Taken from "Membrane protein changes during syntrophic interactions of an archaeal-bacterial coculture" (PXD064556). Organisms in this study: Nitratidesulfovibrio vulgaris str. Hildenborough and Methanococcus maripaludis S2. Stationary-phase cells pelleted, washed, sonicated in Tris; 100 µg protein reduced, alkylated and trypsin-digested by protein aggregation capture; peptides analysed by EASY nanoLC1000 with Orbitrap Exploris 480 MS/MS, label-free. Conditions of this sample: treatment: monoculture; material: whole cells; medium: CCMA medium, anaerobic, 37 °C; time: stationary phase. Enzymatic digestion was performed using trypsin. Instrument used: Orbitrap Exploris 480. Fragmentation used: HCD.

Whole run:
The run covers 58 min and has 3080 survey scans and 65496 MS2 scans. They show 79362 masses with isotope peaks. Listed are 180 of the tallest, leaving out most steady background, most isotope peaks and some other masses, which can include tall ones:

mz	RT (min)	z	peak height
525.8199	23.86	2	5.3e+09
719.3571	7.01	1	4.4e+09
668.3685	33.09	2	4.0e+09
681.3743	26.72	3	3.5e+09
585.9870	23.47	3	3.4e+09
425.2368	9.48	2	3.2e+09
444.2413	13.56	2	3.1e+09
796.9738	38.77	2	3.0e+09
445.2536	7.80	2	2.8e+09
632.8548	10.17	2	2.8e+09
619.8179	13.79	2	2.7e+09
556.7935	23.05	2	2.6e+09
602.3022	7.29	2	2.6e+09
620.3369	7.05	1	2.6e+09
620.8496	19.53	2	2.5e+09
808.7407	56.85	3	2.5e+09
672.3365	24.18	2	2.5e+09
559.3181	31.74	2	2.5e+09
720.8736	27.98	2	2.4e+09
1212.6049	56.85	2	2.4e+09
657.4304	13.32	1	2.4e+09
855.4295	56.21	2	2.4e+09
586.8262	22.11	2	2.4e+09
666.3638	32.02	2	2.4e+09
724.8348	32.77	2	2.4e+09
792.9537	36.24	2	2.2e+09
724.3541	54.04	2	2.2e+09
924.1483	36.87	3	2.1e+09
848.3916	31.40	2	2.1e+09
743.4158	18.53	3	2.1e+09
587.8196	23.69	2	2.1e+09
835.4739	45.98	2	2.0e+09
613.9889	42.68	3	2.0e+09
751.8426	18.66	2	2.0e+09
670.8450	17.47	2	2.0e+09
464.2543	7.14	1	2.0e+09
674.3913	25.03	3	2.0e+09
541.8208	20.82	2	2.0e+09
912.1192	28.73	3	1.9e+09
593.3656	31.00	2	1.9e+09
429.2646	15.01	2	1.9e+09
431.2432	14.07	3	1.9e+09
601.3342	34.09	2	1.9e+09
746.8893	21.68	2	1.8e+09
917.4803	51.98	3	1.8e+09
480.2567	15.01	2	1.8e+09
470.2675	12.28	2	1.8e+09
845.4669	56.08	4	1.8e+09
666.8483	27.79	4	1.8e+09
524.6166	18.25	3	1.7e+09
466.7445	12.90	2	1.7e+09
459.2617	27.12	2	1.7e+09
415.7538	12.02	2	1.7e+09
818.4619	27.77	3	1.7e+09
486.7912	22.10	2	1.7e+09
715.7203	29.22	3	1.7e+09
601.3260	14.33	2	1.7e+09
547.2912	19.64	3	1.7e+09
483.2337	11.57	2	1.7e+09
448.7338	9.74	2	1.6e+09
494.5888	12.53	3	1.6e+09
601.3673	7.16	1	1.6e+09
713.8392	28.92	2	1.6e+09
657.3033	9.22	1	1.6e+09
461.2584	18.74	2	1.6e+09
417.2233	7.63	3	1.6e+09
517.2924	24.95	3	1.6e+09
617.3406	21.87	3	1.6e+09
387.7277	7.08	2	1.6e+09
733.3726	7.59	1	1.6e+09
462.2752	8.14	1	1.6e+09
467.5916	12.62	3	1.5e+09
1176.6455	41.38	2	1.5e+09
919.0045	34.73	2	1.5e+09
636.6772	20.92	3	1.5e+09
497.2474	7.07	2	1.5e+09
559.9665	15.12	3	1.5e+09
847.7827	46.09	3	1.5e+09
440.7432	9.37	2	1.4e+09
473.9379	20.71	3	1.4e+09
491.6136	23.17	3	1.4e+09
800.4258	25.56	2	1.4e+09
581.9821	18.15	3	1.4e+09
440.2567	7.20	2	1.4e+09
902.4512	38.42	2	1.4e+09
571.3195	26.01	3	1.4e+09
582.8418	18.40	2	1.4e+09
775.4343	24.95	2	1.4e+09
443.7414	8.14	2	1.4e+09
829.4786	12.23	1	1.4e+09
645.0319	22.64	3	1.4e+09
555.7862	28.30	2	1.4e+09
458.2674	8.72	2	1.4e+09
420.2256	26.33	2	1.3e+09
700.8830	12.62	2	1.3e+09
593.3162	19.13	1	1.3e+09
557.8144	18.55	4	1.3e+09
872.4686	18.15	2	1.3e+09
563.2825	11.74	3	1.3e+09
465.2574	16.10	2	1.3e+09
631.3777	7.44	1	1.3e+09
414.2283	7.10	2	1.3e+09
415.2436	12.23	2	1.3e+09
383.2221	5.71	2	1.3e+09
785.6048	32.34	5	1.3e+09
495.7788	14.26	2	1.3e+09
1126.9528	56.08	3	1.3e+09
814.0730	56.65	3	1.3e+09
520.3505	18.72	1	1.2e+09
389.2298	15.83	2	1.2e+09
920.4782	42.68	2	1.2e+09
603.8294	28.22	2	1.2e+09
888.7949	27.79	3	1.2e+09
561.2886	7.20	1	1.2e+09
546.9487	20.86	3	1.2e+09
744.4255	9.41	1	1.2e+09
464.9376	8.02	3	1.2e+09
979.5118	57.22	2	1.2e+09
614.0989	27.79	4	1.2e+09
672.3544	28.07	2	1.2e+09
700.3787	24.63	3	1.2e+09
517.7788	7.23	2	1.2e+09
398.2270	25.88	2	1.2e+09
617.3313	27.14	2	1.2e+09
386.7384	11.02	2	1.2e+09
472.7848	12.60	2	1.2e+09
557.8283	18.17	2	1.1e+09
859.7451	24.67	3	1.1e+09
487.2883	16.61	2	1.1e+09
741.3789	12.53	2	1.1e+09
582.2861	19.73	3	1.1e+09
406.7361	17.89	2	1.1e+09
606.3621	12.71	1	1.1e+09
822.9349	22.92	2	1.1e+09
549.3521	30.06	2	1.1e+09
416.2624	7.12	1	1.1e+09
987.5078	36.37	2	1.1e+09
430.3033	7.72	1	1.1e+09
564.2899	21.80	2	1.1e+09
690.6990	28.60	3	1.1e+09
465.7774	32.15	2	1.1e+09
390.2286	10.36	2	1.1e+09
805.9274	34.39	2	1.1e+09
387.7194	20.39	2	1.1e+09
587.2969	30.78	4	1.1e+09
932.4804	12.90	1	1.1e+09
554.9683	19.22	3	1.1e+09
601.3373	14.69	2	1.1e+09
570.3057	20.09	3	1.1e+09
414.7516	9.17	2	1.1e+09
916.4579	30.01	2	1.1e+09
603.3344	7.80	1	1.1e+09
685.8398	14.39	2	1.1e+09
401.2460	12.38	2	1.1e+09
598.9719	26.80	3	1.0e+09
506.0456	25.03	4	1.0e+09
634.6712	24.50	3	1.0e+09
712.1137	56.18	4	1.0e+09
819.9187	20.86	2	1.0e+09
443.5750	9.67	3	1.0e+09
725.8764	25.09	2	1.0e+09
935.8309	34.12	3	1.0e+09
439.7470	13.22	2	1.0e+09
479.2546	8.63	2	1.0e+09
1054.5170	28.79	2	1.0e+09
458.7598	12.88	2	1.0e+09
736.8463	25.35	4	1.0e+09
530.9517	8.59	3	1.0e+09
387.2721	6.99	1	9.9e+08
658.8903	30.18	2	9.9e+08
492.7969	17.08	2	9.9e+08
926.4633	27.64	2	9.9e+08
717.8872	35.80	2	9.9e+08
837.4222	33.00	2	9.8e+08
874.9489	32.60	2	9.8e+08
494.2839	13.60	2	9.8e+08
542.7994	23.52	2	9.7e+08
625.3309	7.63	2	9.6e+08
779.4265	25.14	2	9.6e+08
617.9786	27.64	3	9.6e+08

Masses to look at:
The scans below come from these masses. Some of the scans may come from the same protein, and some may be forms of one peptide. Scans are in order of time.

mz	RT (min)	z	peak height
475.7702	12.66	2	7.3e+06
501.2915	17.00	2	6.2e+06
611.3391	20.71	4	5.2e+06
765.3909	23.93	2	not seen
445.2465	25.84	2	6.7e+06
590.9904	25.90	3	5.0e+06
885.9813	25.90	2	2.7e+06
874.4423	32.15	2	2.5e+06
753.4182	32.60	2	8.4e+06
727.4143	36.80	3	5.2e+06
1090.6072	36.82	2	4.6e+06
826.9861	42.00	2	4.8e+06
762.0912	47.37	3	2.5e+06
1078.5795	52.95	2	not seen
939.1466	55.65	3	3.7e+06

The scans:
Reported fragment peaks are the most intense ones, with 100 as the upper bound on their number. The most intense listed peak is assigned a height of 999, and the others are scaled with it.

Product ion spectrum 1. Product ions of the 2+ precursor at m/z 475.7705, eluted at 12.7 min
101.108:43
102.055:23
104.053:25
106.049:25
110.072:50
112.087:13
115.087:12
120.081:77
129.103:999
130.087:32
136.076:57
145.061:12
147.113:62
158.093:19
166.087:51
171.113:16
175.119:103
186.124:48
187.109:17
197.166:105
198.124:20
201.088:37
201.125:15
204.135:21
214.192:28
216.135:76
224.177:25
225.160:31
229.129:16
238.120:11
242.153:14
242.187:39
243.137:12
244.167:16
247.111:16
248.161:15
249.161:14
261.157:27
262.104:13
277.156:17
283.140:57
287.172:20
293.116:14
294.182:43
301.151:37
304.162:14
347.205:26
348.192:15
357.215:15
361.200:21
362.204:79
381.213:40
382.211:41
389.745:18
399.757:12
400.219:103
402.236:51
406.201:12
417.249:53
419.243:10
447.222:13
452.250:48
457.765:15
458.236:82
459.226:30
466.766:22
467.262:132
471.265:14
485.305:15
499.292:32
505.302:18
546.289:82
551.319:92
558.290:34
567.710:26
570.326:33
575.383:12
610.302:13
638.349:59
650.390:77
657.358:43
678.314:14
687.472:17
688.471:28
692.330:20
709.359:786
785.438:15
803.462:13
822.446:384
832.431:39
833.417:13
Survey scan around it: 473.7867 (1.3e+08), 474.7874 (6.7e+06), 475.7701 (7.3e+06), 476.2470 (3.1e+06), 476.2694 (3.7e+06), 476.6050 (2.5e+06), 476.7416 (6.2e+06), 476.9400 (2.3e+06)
Matched peaks:
| m/z | ion |
|---|---|
| 101.108 | a1 |
| 102.055 | immonium E |
| 112.087 | immonium R-NH3 |
| 136.076 | immonium Y |
| 158.093 | y1-NH3 |
| 175.119 | y1 |
| 214.192 | a2 |
| 224.177 | b2-H2O |
| 225.160 | b2-NH3 |
| 242.187 | b2 |
| 304.162 | y2 |
| 400.219 | y3-NH3 |
| 406.201 | int(IYE) |
| 417.249 | y3 |
| 466.766 | precursor-H2O++ |
| 467.262 | precursor-NH3++ |
| 546.289 | y4 |
| 692.330 | y5-NH3 |
| 709.359 | y5 |
| 822.446 | y6 |
Best match: KIYEIER - strong

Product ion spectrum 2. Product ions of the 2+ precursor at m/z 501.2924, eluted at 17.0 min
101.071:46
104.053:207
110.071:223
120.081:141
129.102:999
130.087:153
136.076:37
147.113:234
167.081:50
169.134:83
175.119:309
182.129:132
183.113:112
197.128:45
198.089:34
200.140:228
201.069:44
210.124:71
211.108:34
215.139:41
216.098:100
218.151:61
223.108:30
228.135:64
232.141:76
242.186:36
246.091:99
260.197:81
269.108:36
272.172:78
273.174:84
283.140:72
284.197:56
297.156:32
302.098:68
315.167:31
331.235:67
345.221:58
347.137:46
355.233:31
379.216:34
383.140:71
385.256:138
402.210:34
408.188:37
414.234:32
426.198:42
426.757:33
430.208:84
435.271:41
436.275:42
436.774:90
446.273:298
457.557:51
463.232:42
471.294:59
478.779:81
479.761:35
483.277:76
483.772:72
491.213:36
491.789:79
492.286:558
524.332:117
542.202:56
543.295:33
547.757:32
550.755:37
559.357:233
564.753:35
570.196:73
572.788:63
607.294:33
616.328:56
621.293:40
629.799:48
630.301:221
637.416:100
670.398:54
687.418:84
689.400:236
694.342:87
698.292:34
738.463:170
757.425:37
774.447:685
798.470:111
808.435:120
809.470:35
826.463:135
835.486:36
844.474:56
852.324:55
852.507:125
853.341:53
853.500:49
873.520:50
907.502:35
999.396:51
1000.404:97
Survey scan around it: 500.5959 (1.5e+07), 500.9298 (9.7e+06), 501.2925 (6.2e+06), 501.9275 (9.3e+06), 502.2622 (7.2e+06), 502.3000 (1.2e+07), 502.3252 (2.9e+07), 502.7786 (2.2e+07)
Matched peaks:
| m/z | ion |
|---|---|
| 101.071 | a1 |
| 175.119 | y1 |
| 200.140 | a2 |
| 210.124 | b2-H2O |
| 211.108 | b2-NH3 |
| 228.135 | b2 |
| 232.141 | y2 |
| 297.156 | b3-H2O |
| 315.167 | b3 |
| 379.216 | y7-NH3++ |
| 426.198 | b4-NH3 |
| 446.273 | y4 |
| 492.286 | precursor-H2O++ |
| 559.357 | y5 |
| 687.418 | y6 |
| 757.425 | y7-NH3 |
| 774.447 | y7 |
| 873.520 | y8 |
Best match: QVSQITIGR - very strong

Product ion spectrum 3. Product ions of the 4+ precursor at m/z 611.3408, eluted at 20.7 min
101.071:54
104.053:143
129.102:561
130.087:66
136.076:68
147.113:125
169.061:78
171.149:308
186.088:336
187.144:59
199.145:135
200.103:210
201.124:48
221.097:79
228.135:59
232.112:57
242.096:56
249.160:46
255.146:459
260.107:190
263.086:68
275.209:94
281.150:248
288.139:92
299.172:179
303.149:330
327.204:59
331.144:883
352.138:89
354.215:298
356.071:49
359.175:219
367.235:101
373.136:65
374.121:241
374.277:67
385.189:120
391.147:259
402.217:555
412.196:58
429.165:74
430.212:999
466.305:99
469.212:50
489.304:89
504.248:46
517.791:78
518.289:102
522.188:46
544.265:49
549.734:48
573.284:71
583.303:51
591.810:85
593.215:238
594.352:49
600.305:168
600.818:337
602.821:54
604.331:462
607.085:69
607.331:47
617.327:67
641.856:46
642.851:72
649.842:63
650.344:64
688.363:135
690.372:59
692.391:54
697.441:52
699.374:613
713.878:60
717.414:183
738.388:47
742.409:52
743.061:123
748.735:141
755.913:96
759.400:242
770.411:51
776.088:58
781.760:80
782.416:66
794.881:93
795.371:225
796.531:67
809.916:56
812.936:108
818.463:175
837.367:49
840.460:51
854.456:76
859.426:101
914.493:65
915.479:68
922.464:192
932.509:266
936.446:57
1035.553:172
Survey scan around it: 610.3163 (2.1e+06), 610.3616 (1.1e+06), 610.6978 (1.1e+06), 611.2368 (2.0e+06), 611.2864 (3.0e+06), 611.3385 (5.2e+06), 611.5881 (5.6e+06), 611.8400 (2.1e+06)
Matched peaks:
| m/z | ion |
|---|---|
| 101.071 | immonium Q |
| 129.102 | y1-H2O |
| 130.087 | y1-NH3 |
| 147.113 | y1 |
| 171.149 | a2 |
| 199.145 | b2 |
| 275.209 | y2 |
| 327.204 | b3 |
| 354.215 | b6-H2O++ |
| 374.277 | y3 |
| 489.304 | y4 |
| 604.331 | y5 |
| 607.085 | precursor-NH3++++ |
| 607.331 | precursor-NH3++++ 13C |
| 641.856 | b11++ |
| 690.372 | b12-H2O++ |
| 699.374 | b12++ |
| 717.414 | y6 |
| 748.735 | y19+++ |
| 755.913 | b13++ |
| 781.760 | y20+++ |
| 812.936 | b14++ |
| 818.463 | y7 |
| 840.460 | b7 |
| 854.456 | b15-H2O++ |
| 914.493 | y8-H2O |
| 915.479 | y8-NH3 |
| 932.509 | y8 |
Best match: VVQIREDKSINDINTLDDVKK - very strong
Likely co-fragmented peptide: GQLYAAIENNK/2 at m/z 610.82, with b2 186.088, b3 299.172, y5 617.327, y6 688.363, y7 759.400, y8 922.464, y9 1035.553

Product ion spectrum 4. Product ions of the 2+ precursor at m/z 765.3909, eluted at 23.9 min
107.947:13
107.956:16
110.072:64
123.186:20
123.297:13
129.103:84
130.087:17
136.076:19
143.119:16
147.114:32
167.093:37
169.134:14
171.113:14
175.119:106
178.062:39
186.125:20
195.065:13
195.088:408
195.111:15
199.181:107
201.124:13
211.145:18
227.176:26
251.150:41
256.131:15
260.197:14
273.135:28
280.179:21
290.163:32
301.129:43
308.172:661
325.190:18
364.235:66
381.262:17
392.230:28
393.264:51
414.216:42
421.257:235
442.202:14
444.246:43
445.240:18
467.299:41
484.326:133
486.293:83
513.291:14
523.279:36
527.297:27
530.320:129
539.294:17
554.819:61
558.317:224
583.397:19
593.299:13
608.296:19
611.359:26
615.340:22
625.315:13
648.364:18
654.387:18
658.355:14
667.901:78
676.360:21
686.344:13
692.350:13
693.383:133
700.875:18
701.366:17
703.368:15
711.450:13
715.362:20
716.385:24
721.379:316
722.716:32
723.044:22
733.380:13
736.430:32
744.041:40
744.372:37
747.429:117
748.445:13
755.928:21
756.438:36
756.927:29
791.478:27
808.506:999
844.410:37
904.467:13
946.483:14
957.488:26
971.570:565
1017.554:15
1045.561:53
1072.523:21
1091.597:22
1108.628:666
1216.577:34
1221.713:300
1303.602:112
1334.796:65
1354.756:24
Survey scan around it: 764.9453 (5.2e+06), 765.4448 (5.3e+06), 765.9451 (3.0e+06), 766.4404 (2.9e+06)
Matched peaks:
| m/z | ion |
|---|---|
| 129.103 | y1-H2O |
| 130.087 | y1-NH3 |
| 147.114 | y1 |
| 199.181 | a2 |
| 227.176 | b2 |
| 260.197 | y2 |
| 486.293 | y4 |
| 715.362 | y6 |
| 844.410 | y7 |
| 957.488 | y8 |
| 1072.523 | y9 |
| 1216.577 | y11 |
| 1303.602 | y12 |
Best match: LISGSDIENDPELK - strong
Likely co-fragmented peptide: GHLLHYPQVPLVR/2 at m/z 764.94, with y1 175.119, b2 195.088, b3 308.172, b4 421.257, y4 484.326, b5 558.317, y5 583.397, y6 711.450, b6 721.379, y7 808.506, y8 971.570, b9 1045.561, y9 1108.628, y10 1221.713, y11 1334.796

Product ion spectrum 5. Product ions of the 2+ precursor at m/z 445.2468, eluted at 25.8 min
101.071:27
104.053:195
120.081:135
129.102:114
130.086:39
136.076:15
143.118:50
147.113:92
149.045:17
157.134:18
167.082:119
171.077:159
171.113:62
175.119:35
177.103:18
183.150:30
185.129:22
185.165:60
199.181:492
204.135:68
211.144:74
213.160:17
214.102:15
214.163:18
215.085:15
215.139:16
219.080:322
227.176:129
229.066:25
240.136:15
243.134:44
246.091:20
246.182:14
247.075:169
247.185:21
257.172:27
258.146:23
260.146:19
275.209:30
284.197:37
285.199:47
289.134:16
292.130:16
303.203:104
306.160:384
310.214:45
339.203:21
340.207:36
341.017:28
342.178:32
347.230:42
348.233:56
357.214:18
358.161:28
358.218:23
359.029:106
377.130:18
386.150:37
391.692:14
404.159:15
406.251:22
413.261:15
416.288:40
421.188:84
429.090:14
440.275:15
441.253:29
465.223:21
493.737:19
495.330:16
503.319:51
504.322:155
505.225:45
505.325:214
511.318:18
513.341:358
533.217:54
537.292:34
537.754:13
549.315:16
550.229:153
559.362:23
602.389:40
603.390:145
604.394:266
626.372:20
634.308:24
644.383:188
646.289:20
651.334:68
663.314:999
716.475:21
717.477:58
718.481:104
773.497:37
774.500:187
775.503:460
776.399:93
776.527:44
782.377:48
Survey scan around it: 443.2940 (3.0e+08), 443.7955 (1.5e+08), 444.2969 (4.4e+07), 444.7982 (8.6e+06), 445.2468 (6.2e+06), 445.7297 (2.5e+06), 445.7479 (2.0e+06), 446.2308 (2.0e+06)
Matched peaks:
| m/z | ion |
|---|---|
| 104.053 | immonium M |
| 175.119 | y1 |
| 199.181 | a2 |
| 227.176 | b2 |
| 289.134 | y2-NH3 |
| 306.160 | y2 |
| 358.161 | int(LED) |
| 404.159 | y3-NH3 |
| 421.188 | y3 |
| 550.229 | y4 |
| 646.289 | y5-NH3 |
| 663.314 | y5 |
| 776.399 | y6 |
Best match: LILEDMR - very strong
Likely co-fragmented peptide: QMSGFMNMMKK/3 at m/z 444.87, with y1 147.113, y2 275.209, y3 406.251, y4 537.292, y5 651.334, y6 782.377

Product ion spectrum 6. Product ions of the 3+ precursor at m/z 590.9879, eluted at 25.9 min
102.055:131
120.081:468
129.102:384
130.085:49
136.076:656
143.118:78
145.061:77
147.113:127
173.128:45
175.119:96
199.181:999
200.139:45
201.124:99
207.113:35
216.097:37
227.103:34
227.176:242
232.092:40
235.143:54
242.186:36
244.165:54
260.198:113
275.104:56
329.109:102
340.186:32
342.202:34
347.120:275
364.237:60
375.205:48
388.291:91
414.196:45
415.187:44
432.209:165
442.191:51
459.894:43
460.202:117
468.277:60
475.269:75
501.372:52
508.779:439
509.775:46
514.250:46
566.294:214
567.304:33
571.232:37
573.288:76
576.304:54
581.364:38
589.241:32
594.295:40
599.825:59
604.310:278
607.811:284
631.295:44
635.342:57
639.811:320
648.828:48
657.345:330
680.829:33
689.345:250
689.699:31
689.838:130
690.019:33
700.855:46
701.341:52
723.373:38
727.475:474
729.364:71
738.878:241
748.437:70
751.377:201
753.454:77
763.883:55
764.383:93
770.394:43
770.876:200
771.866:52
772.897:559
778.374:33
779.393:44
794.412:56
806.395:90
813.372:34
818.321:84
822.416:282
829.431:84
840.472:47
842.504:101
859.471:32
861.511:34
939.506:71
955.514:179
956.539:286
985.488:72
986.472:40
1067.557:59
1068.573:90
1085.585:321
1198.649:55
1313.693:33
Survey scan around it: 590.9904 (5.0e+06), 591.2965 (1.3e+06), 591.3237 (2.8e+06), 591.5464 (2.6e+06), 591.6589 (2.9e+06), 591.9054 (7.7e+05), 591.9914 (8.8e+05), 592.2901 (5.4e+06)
Compared with scan 4, this peptide measures about 241.17 Da heavier. Shared peaks include that scan's b2, y1 and y2. Shifted by that mass: that scan's y4 to 727.475 (y6 here), y6 to 956.539 (y8 here), y7 to 1085.585 (y9 here), y8 to 1198.649 (y10 here), y9 to 1313.693 (y11 here).
Matched peaks:
| m/z | ion |
|---|---|
| 102.055 | immonium E |
| 129.102 | y1-H2O |
| 130.085 | y1-NH3 |
| 147.113 | y1 |
| 199.181 | a2 |
| 227.176 | b2 |
| 232.092 | int(SGS) |
| 242.186 | y2-H2O |
| 260.198 | y2 |
| 340.186 | int(PEL) |
| 347.120 | int(SGSD) |
| 364.237 | y6++ |
| 388.291 | y3 |
| 468.277 | int(PELK) |
| 501.372 | y4 |
| 573.288 | b6 |
| 581.364 | int(PELKL) |
| 648.828 | y11-NH3++ |
| 657.345 | y11++ |
| 700.855 | y12++ |
| 727.475 | y6 |
| 729.364 | y13++ |
| 763.883 | y14-H2O++ |
| 764.383 | y14-NH3++ |
| 772.897 | y14++ |
| 829.431 | y15++ |
| 842.504 | y7 |
| 939.506 | y8-NH3 |
| 956.539 | y8 |
| 1067.557 | y9-H2O |
| 1068.573 | y9-NH3 |
| 1085.585 | y9 |
| 1198.649 | y10 |
| 1313.693 | y11 |
Best match: LISGSDIENDPELKLK - very strong

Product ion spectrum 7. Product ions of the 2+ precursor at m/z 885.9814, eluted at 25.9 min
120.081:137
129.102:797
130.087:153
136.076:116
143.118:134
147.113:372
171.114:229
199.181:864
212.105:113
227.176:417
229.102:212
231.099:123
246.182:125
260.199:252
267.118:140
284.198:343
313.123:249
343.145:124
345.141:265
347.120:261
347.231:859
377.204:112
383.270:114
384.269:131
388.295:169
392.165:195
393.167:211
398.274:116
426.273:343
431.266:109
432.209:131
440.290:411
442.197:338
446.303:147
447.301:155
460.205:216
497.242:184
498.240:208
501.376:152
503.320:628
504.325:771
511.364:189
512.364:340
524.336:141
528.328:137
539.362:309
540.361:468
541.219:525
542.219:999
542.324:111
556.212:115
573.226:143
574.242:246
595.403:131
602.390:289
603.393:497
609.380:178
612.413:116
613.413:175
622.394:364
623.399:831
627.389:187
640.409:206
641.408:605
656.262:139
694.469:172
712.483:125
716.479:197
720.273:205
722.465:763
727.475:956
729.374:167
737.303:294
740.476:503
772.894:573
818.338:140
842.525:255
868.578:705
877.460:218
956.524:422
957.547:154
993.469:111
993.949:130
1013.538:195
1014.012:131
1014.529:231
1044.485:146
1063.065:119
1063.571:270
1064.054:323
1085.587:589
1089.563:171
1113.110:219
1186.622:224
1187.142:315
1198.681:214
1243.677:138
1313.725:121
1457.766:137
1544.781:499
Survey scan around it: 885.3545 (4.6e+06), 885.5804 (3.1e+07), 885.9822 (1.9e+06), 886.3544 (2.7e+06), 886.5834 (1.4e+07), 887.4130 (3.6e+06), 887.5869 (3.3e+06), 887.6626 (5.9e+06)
Same neutral mass as scan 6, at another charge and at about the same time. Recurring here: scan 6's y1, y2, y3, y4, y6, y9, y13++ and y14++.
Matched peaks:
| m/z | ion |
|---|---|
| 129.102 | y1-H2O |
| 130.087 | y1-NH3 |
| 147.113 | y1 |
| 199.181 | a2 |
| 227.176 | b2 |
| 260.199 | y2 |
| 347.120 | int(SGSD) |
| 388.295 | y3 |
| 501.376 | y4 |
| 612.413 | y5-H2O |
| 727.475 | y6 |
| 729.374 | y13++ |
| 772.894 | y14++ |
| 877.460 | precursor-NH3++ |
| 1044.485 | b10 |
| 1085.587 | y9 |
| 1198.681 | y10 |
| 1457.766 | y13 |
| 1544.781 | y14 |
Best match: LISGSDIENDPELKLK - very strong

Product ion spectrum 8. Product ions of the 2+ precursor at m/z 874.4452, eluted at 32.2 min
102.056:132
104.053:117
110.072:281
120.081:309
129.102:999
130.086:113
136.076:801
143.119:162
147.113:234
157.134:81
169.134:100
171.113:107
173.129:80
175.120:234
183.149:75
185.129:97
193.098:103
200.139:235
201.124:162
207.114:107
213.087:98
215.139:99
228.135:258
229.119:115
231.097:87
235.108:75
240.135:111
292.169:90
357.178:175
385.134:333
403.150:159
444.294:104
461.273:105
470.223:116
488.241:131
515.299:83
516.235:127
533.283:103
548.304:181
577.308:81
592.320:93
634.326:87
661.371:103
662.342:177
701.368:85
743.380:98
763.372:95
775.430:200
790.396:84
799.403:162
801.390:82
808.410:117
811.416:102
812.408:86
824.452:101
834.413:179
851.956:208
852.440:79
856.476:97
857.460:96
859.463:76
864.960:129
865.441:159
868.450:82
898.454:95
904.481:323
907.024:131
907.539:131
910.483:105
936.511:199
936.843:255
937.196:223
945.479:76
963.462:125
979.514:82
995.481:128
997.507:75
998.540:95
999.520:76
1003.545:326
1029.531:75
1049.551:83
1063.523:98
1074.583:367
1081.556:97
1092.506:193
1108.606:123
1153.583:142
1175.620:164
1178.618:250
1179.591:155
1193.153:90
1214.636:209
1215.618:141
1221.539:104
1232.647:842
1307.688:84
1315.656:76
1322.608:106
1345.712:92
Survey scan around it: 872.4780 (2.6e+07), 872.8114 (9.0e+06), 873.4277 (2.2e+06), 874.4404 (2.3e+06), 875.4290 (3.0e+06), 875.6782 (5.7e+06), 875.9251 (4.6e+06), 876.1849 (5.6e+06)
Matched peaks:
| m/z | ion |
|---|---|
| 102.056 | a1 |
| 129.102 | y1-H2O |
| 130.086 | y1-NH3 |
| 147.113 | y1 |
| 213.087 | b2-H2O |
| 231.097 | b2 |
| 357.178 | int(ENL) |
| 385.134 | b4-H2O |
| 403.150 | b4 |
| 461.273 | y4 |
| 516.235 | b5 |
| 548.304 | y5 |
| 775.430 | y7 |
| 801.390 | y16-NH3++ |
| 865.441 | precursor-H2O++ |
| 904.481 | y8 |
| 1003.545 | y9 |
| 1074.583 | y10 |
| 1175.620 | y11 |
| 1214.636 | y12-H2O |
| 1215.618 | y12-NH3 |
| 1232.647 | y12 |
| 1345.712 | y13 |
Best match: ETGDIGTAVENLSSNIK - very strong

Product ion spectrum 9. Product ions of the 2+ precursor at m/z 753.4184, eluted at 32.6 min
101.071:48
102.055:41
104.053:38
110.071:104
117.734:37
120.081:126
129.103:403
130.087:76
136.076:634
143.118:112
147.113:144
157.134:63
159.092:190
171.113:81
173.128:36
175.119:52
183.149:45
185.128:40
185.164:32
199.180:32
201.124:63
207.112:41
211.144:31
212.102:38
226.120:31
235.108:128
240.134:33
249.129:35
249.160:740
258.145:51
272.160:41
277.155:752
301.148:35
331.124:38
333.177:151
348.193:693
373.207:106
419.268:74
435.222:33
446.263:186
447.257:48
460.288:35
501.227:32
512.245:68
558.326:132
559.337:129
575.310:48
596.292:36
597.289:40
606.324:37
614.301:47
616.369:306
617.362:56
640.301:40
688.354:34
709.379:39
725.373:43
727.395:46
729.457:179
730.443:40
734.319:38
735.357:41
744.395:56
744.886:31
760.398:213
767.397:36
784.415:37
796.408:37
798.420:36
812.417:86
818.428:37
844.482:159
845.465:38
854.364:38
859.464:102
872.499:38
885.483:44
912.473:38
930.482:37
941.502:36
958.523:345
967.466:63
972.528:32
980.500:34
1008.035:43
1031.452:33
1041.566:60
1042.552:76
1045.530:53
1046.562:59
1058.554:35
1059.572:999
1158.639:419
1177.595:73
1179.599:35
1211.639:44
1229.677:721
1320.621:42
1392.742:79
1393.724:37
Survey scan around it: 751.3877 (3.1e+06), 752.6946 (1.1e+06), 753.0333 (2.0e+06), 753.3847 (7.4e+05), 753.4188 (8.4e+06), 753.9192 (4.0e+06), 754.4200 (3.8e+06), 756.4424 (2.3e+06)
Matched peaks:
| m/z | ion |
|---|---|
| 102.055 | immonium E |
| 129.103 | y1-H2O |
| 130.087 | y1-NH3 |
| 136.076 | immonium Y |
| 143.118 | int(AV-CO) |
| 147.113 | y1 |
| 171.113 | int(AV) |
| 173.128 | int(VT-CO) |
| 201.124 | int(VT) |
| 207.112 | int(YA-CO) |
| 235.108 | int(YA) |
| 249.160 | a2 |
| 258.145 | y2-H2O |
| 272.160 | int(AVT) |
| 277.155 | b2 |
| 331.124 | int(TND) |
| 333.177 | y3 |
| 348.193 | b3 |
| 419.268 | a4 |
| 435.222 | int(YAVT) |
| 446.263 | y4 |
| 447.257 | b4 |
| 616.369 | y6 |
| 688.354 | y13-NH3++ |
| 729.457 | y7 |
| 844.482 | y8 |
| 941.502 | y9-NH3 |
| 958.523 | y9 |
| 1041.566 | y10-H2O |
| 1042.552 | b10-H2O |
| 1059.572 | y10 |
| 1158.639 | y11 |
| 1229.677 | y12 |
| 1392.742 | y13 |
Best match: IYAVTNDIGLLGEK - very strong
Likely co-fragmented peptide: YPNMEVLNSYWVGQDGKQK/3 at m/z 752.70, with y4 460.288, b6 734.319, y7 760.398, y8 859.464

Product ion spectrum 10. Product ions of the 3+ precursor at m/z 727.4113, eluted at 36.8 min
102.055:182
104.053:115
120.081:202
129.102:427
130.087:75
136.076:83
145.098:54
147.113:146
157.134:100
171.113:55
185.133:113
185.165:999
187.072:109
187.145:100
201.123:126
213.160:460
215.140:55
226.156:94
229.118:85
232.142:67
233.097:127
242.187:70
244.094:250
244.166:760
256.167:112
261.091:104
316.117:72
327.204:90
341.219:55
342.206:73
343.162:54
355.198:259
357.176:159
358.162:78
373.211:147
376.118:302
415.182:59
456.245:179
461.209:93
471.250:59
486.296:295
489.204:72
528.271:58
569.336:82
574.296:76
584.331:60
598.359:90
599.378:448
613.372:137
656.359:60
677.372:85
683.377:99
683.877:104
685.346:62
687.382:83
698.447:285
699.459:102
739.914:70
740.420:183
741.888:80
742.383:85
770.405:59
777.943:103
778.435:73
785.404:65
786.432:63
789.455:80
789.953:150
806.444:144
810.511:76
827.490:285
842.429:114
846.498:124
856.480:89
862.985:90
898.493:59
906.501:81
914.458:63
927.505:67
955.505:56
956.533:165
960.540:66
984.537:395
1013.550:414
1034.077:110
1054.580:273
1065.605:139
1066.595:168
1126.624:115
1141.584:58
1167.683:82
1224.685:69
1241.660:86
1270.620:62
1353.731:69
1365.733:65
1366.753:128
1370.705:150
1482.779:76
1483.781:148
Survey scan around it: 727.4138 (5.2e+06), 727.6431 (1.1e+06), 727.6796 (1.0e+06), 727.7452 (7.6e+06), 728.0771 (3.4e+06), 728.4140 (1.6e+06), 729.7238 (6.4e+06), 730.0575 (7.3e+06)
Matched peaks:
| m/z | ion |
|---|---|
| 102.055 | immonium E |
| 129.102 | y1-H2O |
| 130.087 | y1-NH3 |
| 147.113 | y1 |
| 171.113 | int(LG) |
| 185.165 | a2 |
| 187.072 | int(GE) |
| 201.123 | int(DL-CO) |
| 213.160 | b2 |
| 226.156 | y2-H2O |
| 229.118 | int(DL) |
| 242.187 | int(IK) |
| 244.094 | int(NE) |
| 244.166 | y2 |
| 316.117 | int(GEE) |
| 327.204 | b3 |
| 341.219 | y6-NH3++ |
| 342.206 | int(EVI) |
| 343.162 | int(VNE) |
| 355.198 | y3-H2O |
| 357.176 | int(NEI) |
| 358.162 | int(IED) |
| 373.211 | y3 |
| 415.182 | int(EDLG) |
| 456.245 | b4 |
| 486.296 | y4 |
| 569.336 | b5 |
| 584.331 | b10++ |
| 599.378 | y5 |
| 677.372 | b12++ |
| 698.447 | y6 |
| 741.888 | b13++ |
| 742.383 | b13++ 13C |
| 806.444 | y14++ |
| 810.511 | b7 |
| 827.490 | y7 |
| 862.985 | y15++ |
| 927.505 | y16++ |
| 956.533 | y8 |
| 984.537 | y17++ |
| 1013.550 | y9 |
| 1034.077 | y18++ |
| 1054.580 | b9 |
| 1126.624 | y10 |
| 1167.683 | b10 |
| 1224.685 | b11 |
| 1241.660 | y11 |
| 1353.731 | b12 |
| 1370.705 | y12 |
| 1482.779 | b13 |
| 1483.781 | y13 |
Best match: IVNEIKIEDLGEEVILEPK - very strong

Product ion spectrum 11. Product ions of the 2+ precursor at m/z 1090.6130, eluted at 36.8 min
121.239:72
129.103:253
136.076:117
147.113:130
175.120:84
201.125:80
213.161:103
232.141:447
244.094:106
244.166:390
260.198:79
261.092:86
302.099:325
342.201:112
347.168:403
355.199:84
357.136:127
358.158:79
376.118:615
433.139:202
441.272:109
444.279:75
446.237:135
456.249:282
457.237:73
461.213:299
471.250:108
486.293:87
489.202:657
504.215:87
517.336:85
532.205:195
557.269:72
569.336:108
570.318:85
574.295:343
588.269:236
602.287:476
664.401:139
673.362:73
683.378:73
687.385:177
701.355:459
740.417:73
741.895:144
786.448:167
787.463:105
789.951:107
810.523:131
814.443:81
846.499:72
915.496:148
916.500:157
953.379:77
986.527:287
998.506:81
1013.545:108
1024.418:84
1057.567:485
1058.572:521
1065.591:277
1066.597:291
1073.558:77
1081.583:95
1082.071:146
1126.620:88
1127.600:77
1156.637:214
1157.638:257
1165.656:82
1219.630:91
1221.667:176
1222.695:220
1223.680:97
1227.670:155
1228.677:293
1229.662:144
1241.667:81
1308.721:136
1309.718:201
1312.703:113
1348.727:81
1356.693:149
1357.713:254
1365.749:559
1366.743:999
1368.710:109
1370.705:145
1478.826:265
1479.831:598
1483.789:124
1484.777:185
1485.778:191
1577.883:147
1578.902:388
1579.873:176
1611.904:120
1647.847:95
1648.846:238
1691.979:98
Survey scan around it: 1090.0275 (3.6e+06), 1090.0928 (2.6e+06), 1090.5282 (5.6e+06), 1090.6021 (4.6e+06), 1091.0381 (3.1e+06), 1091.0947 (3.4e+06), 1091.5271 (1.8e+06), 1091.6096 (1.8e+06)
Same neutral mass as scan 10, in a different charge state and at about the same time. Recurring here: that scan's y1, y2, y4, y9, y10, y11, y12 and y13.
Matched peaks:
| m/z | ion |
|---|---|
| 129.103 | y1-H2O |
| 147.113 | y1 |
| 213.161 | b2 |
| 244.166 | y2 |
| 355.199 | y3-H2O |
| 456.249 | b4 |
| 486.293 | y4 |
| 569.336 | b5 |
| 741.895 | b13++ |
| 810.523 | b7 |
| 1013.545 | y9 |
| 1081.583 | precursor-H2O++ |
| 1126.620 | y10 |
| 1241.667 | y11 |
| 1370.705 | y12 |
| 1483.789 | y13 |
| 1611.904 | y14 |
Best match: IVNEIKIEDLGEEVILEPK - strong
Likely co-fragmented peptide: MEDIIVIGSGVGGSTVFKELK/2 at m/z 1090.09, with y2 260.198, b2 261.092, b3 376.118, b4 489.202, y4 517.336, b5 602.287, y5 664.401, b6 701.355, b7 814.443, y10 1065.591, y13 1308.721, y14 1365.749, y15 1478.826

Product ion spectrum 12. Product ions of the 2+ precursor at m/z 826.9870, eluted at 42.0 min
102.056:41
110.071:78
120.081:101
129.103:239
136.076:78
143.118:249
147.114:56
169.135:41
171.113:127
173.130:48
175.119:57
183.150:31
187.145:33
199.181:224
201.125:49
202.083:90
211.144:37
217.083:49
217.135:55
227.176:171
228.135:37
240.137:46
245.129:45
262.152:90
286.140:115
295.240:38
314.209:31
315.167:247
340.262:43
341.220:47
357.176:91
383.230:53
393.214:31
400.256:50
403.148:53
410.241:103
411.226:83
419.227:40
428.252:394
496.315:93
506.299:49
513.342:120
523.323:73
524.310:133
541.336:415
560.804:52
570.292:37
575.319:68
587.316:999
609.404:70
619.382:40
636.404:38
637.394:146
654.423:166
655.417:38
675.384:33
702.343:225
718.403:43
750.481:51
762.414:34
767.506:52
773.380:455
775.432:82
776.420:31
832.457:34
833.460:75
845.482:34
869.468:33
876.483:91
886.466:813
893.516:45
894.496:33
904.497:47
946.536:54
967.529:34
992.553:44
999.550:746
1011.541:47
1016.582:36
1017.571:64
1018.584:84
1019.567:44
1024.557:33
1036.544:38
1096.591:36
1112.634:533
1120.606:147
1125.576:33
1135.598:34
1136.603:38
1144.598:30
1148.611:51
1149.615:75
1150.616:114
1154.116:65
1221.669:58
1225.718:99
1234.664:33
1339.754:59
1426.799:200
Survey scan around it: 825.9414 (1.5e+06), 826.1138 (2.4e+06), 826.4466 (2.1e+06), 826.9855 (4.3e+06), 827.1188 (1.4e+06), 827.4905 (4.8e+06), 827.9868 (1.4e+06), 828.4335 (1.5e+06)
Matched peaks:
| m/z | ion |
|---|---|
| 102.056 | immonium E |
| 173.130 | int(IS-CO) |
| 175.119 | y1 |
| 199.181 | a2 |
| 201.125 | int(IS) |
| 202.083 | int(SN) |
| 217.083 | int(ES) |
| 227.176 | b2 |
| 228.135 | int(NL) |
| 262.152 | y2 |
| 314.209 | b3 |
| 315.167 | int(ISN) |
| 340.262 | int(LLI) |
| 341.220 | int(NLL) |
| 400.256 | a4 |
| 410.241 | b4-H2O |
| 411.226 | b4-NH3 |
| 428.252 | b4 |
| 513.342 | a5 |
| 523.323 | b5-H2O |
| 524.310 | b5-NH3 |
| 541.336 | b5 |
| 570.292 | y5-NH3 |
| 587.316 | y5 |
| 636.404 | b6-H2O |
| 637.394 | b6-NH3 |
| 654.423 | b6 |
| 702.343 | y6 |
| 750.481 | b7-NH3 |
| 767.506 | b7 |
| 773.380 | y7 |
| 886.466 | y8 |
| 999.550 | y9 |
| 1112.634 | y10 |
| 1225.718 | y11 |
| 1339.754 | y12 |
| 1426.799 | y13 |
Best match: IISNLLILADPVESR - very strong

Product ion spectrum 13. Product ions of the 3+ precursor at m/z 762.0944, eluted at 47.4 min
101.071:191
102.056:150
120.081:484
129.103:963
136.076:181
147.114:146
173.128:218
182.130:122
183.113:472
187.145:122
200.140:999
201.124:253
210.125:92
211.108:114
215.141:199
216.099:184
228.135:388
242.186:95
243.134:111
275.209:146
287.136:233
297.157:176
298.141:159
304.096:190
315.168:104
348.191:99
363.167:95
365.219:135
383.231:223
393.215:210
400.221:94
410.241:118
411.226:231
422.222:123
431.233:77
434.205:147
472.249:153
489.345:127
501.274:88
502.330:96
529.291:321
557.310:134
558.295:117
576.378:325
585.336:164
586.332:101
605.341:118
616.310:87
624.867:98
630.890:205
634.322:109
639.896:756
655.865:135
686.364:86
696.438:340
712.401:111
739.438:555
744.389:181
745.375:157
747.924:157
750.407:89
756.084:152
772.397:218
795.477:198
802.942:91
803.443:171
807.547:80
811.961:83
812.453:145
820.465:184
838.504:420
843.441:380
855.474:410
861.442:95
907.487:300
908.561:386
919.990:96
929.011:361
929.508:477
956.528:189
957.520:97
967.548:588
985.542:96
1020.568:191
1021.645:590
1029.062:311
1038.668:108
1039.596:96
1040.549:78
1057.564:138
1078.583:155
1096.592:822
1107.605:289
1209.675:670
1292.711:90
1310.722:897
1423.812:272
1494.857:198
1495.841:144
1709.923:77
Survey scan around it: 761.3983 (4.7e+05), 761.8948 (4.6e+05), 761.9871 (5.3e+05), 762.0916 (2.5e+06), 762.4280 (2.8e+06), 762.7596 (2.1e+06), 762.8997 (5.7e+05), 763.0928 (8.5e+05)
Matched peaks:
| m/z | ion |
|---|---|
| 101.071 | a1 |
| 102.056 | immonium E |
| 120.081 | immonium F |
| 129.103 | y1-H2O |
| 136.076 | immonium Y |
| 147.114 | y1 |
| 173.128 | int(SL-CO) |
| 183.113 | int(SL-H2O) |
| 187.145 | int(LT-CO) |
| 200.140 | a2 |
| 201.124 | int(SL) |
| 210.125 | b2-H2O |
| 211.108 | b2-NH3 |
| 215.141 | int(LT) |
| 216.099 | int(SQ) |
| 228.135 | b2 |
| 242.186 | int(LK) |
| 243.134 | int(LE) |
| 275.209 | y2 |
| 287.136 | int(SQA) |
| 297.157 | b3-H2O |
| 298.141 | b3-NH3 |
| 315.168 | b3 |
| 348.191 | int(SLF) |
| 363.167 | int(FSQ) |
| 400.221 | int(SQAL) |
| 410.241 | b4-H2O |
| 411.226 | b4-NH3 |
| 434.205 | int(FSQA) |
| 489.345 | y4 |
| 557.310 | b5-H2O |
| 558.295 | b5-NH3 |
| 576.378 | y5 |
| 605.341 | y10++ |
| 655.865 | y11++ |
| 712.401 | y12++ |
| 739.438 | y6 |
| 747.924 | y13++ |
| 756.084 | precursor-H2O+++ |
| 772.397 | b7-H2O |
| 802.942 | y14-H2O++ |
| 803.443 | y14-NH3++ |
| 811.961 | y14++ |
| 838.504 | y7 |
| 843.441 | b8-H2O |
| 855.474 | y15++ |
| 861.442 | b8 |
| 919.990 | y16-H2O++ |
| 929.011 | y16++ |
| 929.508 | y16++ 13C |
| 956.528 | b9-H2O |
| 957.520 | b9-NH3 |
| 967.548 | y8 |
| 985.542 | y17++ |
| 1029.062 | y18++ |
| 1057.564 | b10-H2O |
| 1078.583 | y19++ |
| 1096.592 | y9 |
| 1209.675 | y10 |
| 1292.711 | y11-H2O |
| 1310.722 | y11 |
| 1423.812 | y12 |
| 1494.857 | y13 |
| 1709.923 | y15 |
Best match: QVSLFSQALTLEEVYSTLKK - strong

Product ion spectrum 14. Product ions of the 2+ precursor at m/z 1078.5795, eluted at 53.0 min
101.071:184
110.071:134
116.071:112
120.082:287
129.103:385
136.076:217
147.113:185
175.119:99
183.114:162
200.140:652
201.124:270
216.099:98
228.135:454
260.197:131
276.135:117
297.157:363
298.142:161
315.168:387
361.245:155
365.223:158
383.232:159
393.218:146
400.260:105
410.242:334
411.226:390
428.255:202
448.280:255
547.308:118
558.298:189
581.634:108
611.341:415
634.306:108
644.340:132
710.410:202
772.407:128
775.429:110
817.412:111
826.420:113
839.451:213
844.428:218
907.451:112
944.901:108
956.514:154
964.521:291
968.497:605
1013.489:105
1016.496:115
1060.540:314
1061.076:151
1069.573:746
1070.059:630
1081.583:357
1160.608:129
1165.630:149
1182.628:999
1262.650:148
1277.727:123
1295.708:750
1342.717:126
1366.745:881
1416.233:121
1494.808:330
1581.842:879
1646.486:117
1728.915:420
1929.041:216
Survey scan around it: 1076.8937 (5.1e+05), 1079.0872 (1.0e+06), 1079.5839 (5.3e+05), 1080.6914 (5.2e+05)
Compared with scan 13, the neutral mass is about 128.12 Da lighter. The peaks in common include that scan's b2, b3 and y1. Shifted by that mass: that scan's y11 to 1182.628 (y10 here), y12 to 1295.708 (y11 here), y13 to 1366.745 (y12 here).
Matched peaks:
| m/z | ion |
|---|---|
| 101.071 | a1 |
| 120.082 | immonium F |
| 129.103 | y1-H2O |
| 136.076 | immonium Y |
| 147.113 | y1 |
| 183.114 | int(SL-H2O) |
| 200.140 | a2 |
| 201.124 | int(SL) |
| 216.099 | int(SQ) |
| 228.135 | b2 |
| 260.197 | y2 |
| 297.157 | b3-H2O |
| 298.142 | b3-NH3 |
| 315.168 | b3 |
| 361.245 | y3 |
| 410.242 | b4-H2O |
| 411.226 | b4-NH3 |
| 428.255 | b4 |
| 448.280 | y4 |
| 558.298 | b5-NH3 |
| 611.341 | y5 |
| 644.340 | b6-H2O |
| 710.410 | y6 |
| 772.407 | b7-H2O |
| 839.451 | y7 |
| 844.428 | b8-NH3 |
| 956.514 | b9-H2O |
| 968.497 | y8 |
| 1069.573 | precursor-H2O++ |
| 1070.059 | precursor-NH3++ |
| 1081.583 | y9 |
| 1182.628 | y10 |
| 1295.708 | y11 |
| 1366.745 | y12 |
| 1494.808 | y13 |
| 1581.842 | y14 |
| 1728.915 | y15 |
| 1929.041 | y17 |
Best match: QVSLFSQALTLEEVYSTLK - very strong

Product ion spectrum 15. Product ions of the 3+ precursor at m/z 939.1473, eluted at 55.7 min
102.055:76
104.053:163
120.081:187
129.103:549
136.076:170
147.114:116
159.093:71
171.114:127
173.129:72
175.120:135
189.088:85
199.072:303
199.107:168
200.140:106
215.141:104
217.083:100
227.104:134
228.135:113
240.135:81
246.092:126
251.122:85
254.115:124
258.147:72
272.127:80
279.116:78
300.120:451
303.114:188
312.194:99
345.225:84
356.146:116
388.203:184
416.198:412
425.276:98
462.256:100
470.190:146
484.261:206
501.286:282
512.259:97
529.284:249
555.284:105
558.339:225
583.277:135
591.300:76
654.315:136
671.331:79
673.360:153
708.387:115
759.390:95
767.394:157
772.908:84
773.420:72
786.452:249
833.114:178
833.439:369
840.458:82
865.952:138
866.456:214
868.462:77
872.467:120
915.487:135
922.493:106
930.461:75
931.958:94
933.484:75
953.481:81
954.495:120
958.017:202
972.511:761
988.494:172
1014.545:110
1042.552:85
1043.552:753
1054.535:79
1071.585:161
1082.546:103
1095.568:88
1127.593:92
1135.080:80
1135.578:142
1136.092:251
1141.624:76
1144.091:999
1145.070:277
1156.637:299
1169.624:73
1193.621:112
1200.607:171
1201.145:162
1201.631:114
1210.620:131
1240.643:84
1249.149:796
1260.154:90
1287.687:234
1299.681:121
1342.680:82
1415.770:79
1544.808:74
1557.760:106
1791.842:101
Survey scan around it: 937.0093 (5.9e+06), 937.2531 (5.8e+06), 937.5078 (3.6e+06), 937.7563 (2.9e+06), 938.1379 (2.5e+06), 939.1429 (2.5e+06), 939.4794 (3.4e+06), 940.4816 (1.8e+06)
Matched peaks:
| m/z | ion |
|---|---|
| 102.055 | immonium E |
| 104.053 | immonium M |
| 120.081 | immonium F |
| 129.103 | y1-H2O |
| 136.076 | immonium Y |
| 147.114 | y1 |
| 171.114 | b2 |
| 258.147 | y2-H2O |
| 303.114 | int(GMN) |
| 312.194 | int(IPT) |
| 388.203 | a4 |
| 416.198 | b4 |
| 425.276 | int(IPTI) |
| 462.256 | y4 |
| 501.286 | a5 |
| 512.259 | b5-NH3 |
| 529.284 | b5 |
| 591.300 | y5 |
| 833.439 | y7 |
| 840.458 | b8 |
| 915.487 | y8-NH3 |
| 931.958 | y16++ |
| 933.484 | precursor-NH3+++ |
| 988.494 | y17++ |
| 1095.568 | y19++ |
| 1135.080 | y20-H2O++ |
| 1135.578 | y20-NH3++ |
| 1144.091 | y20++ |
| 1193.621 | y10 |
| 1249.149 | y22-NH3++ |
| 1342.680 | y24-H2O++ |
| 1557.760 | y13 |
| 1791.842 | y15 |
Best match: IGMNIPTILASFSNYFNVNKESVEK - strong
Likely co-fragmented peptide: DTTPEENIALWEKMLAGELDNVAVR/3 at m/z 938.80, with y1 175.120, b2 217.083, y3 345.225, y5 558.339, y7 786.452, y9 972.511, y10 1043.552, y11 1156.637, y13 1415.770, y14 1544.808

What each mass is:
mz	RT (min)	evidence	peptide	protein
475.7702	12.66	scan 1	KIYEIER	lig
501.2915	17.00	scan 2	QVSQITIGR	lig
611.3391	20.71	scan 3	VVQIREDKSINDINTLDDVKK	lig
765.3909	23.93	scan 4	LISGSDIENDPELK	lig
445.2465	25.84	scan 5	LILEDMR	lig
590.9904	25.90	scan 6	LISGSDIENDPELKLK	lig
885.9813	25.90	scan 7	LISGSDIENDPELKLK	lig
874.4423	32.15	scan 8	ETGDIGTAVENLSSNIK	lig
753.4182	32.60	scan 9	IYAVTNDIGLLGEK	lig
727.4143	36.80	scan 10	IVNEIKIEDLGEEVILEPK	lig
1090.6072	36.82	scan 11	IVNEIKIEDLGEEVILEPK	lig
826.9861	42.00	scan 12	IISNLLILADPVESR	lig
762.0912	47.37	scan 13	QVSLFSQALTLEEVYSTLKK	lig
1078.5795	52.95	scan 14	QVSLFSQALTLEEVYSTLK	lig
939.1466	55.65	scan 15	IGMNIPTILASFSNYFNVNKESVEK	lig

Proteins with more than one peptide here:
- Scans 1, 2, 3, 4, 5, 6, 7, 8, 9, 10, 11, 12, 13, 14 and 15: 13 peptides of DNA ligase (lig, Q6LYM1). These scans cover residues 44-52, 89-125, 141-155, 160-221, 499-517 and 544-570 of its 573 residues.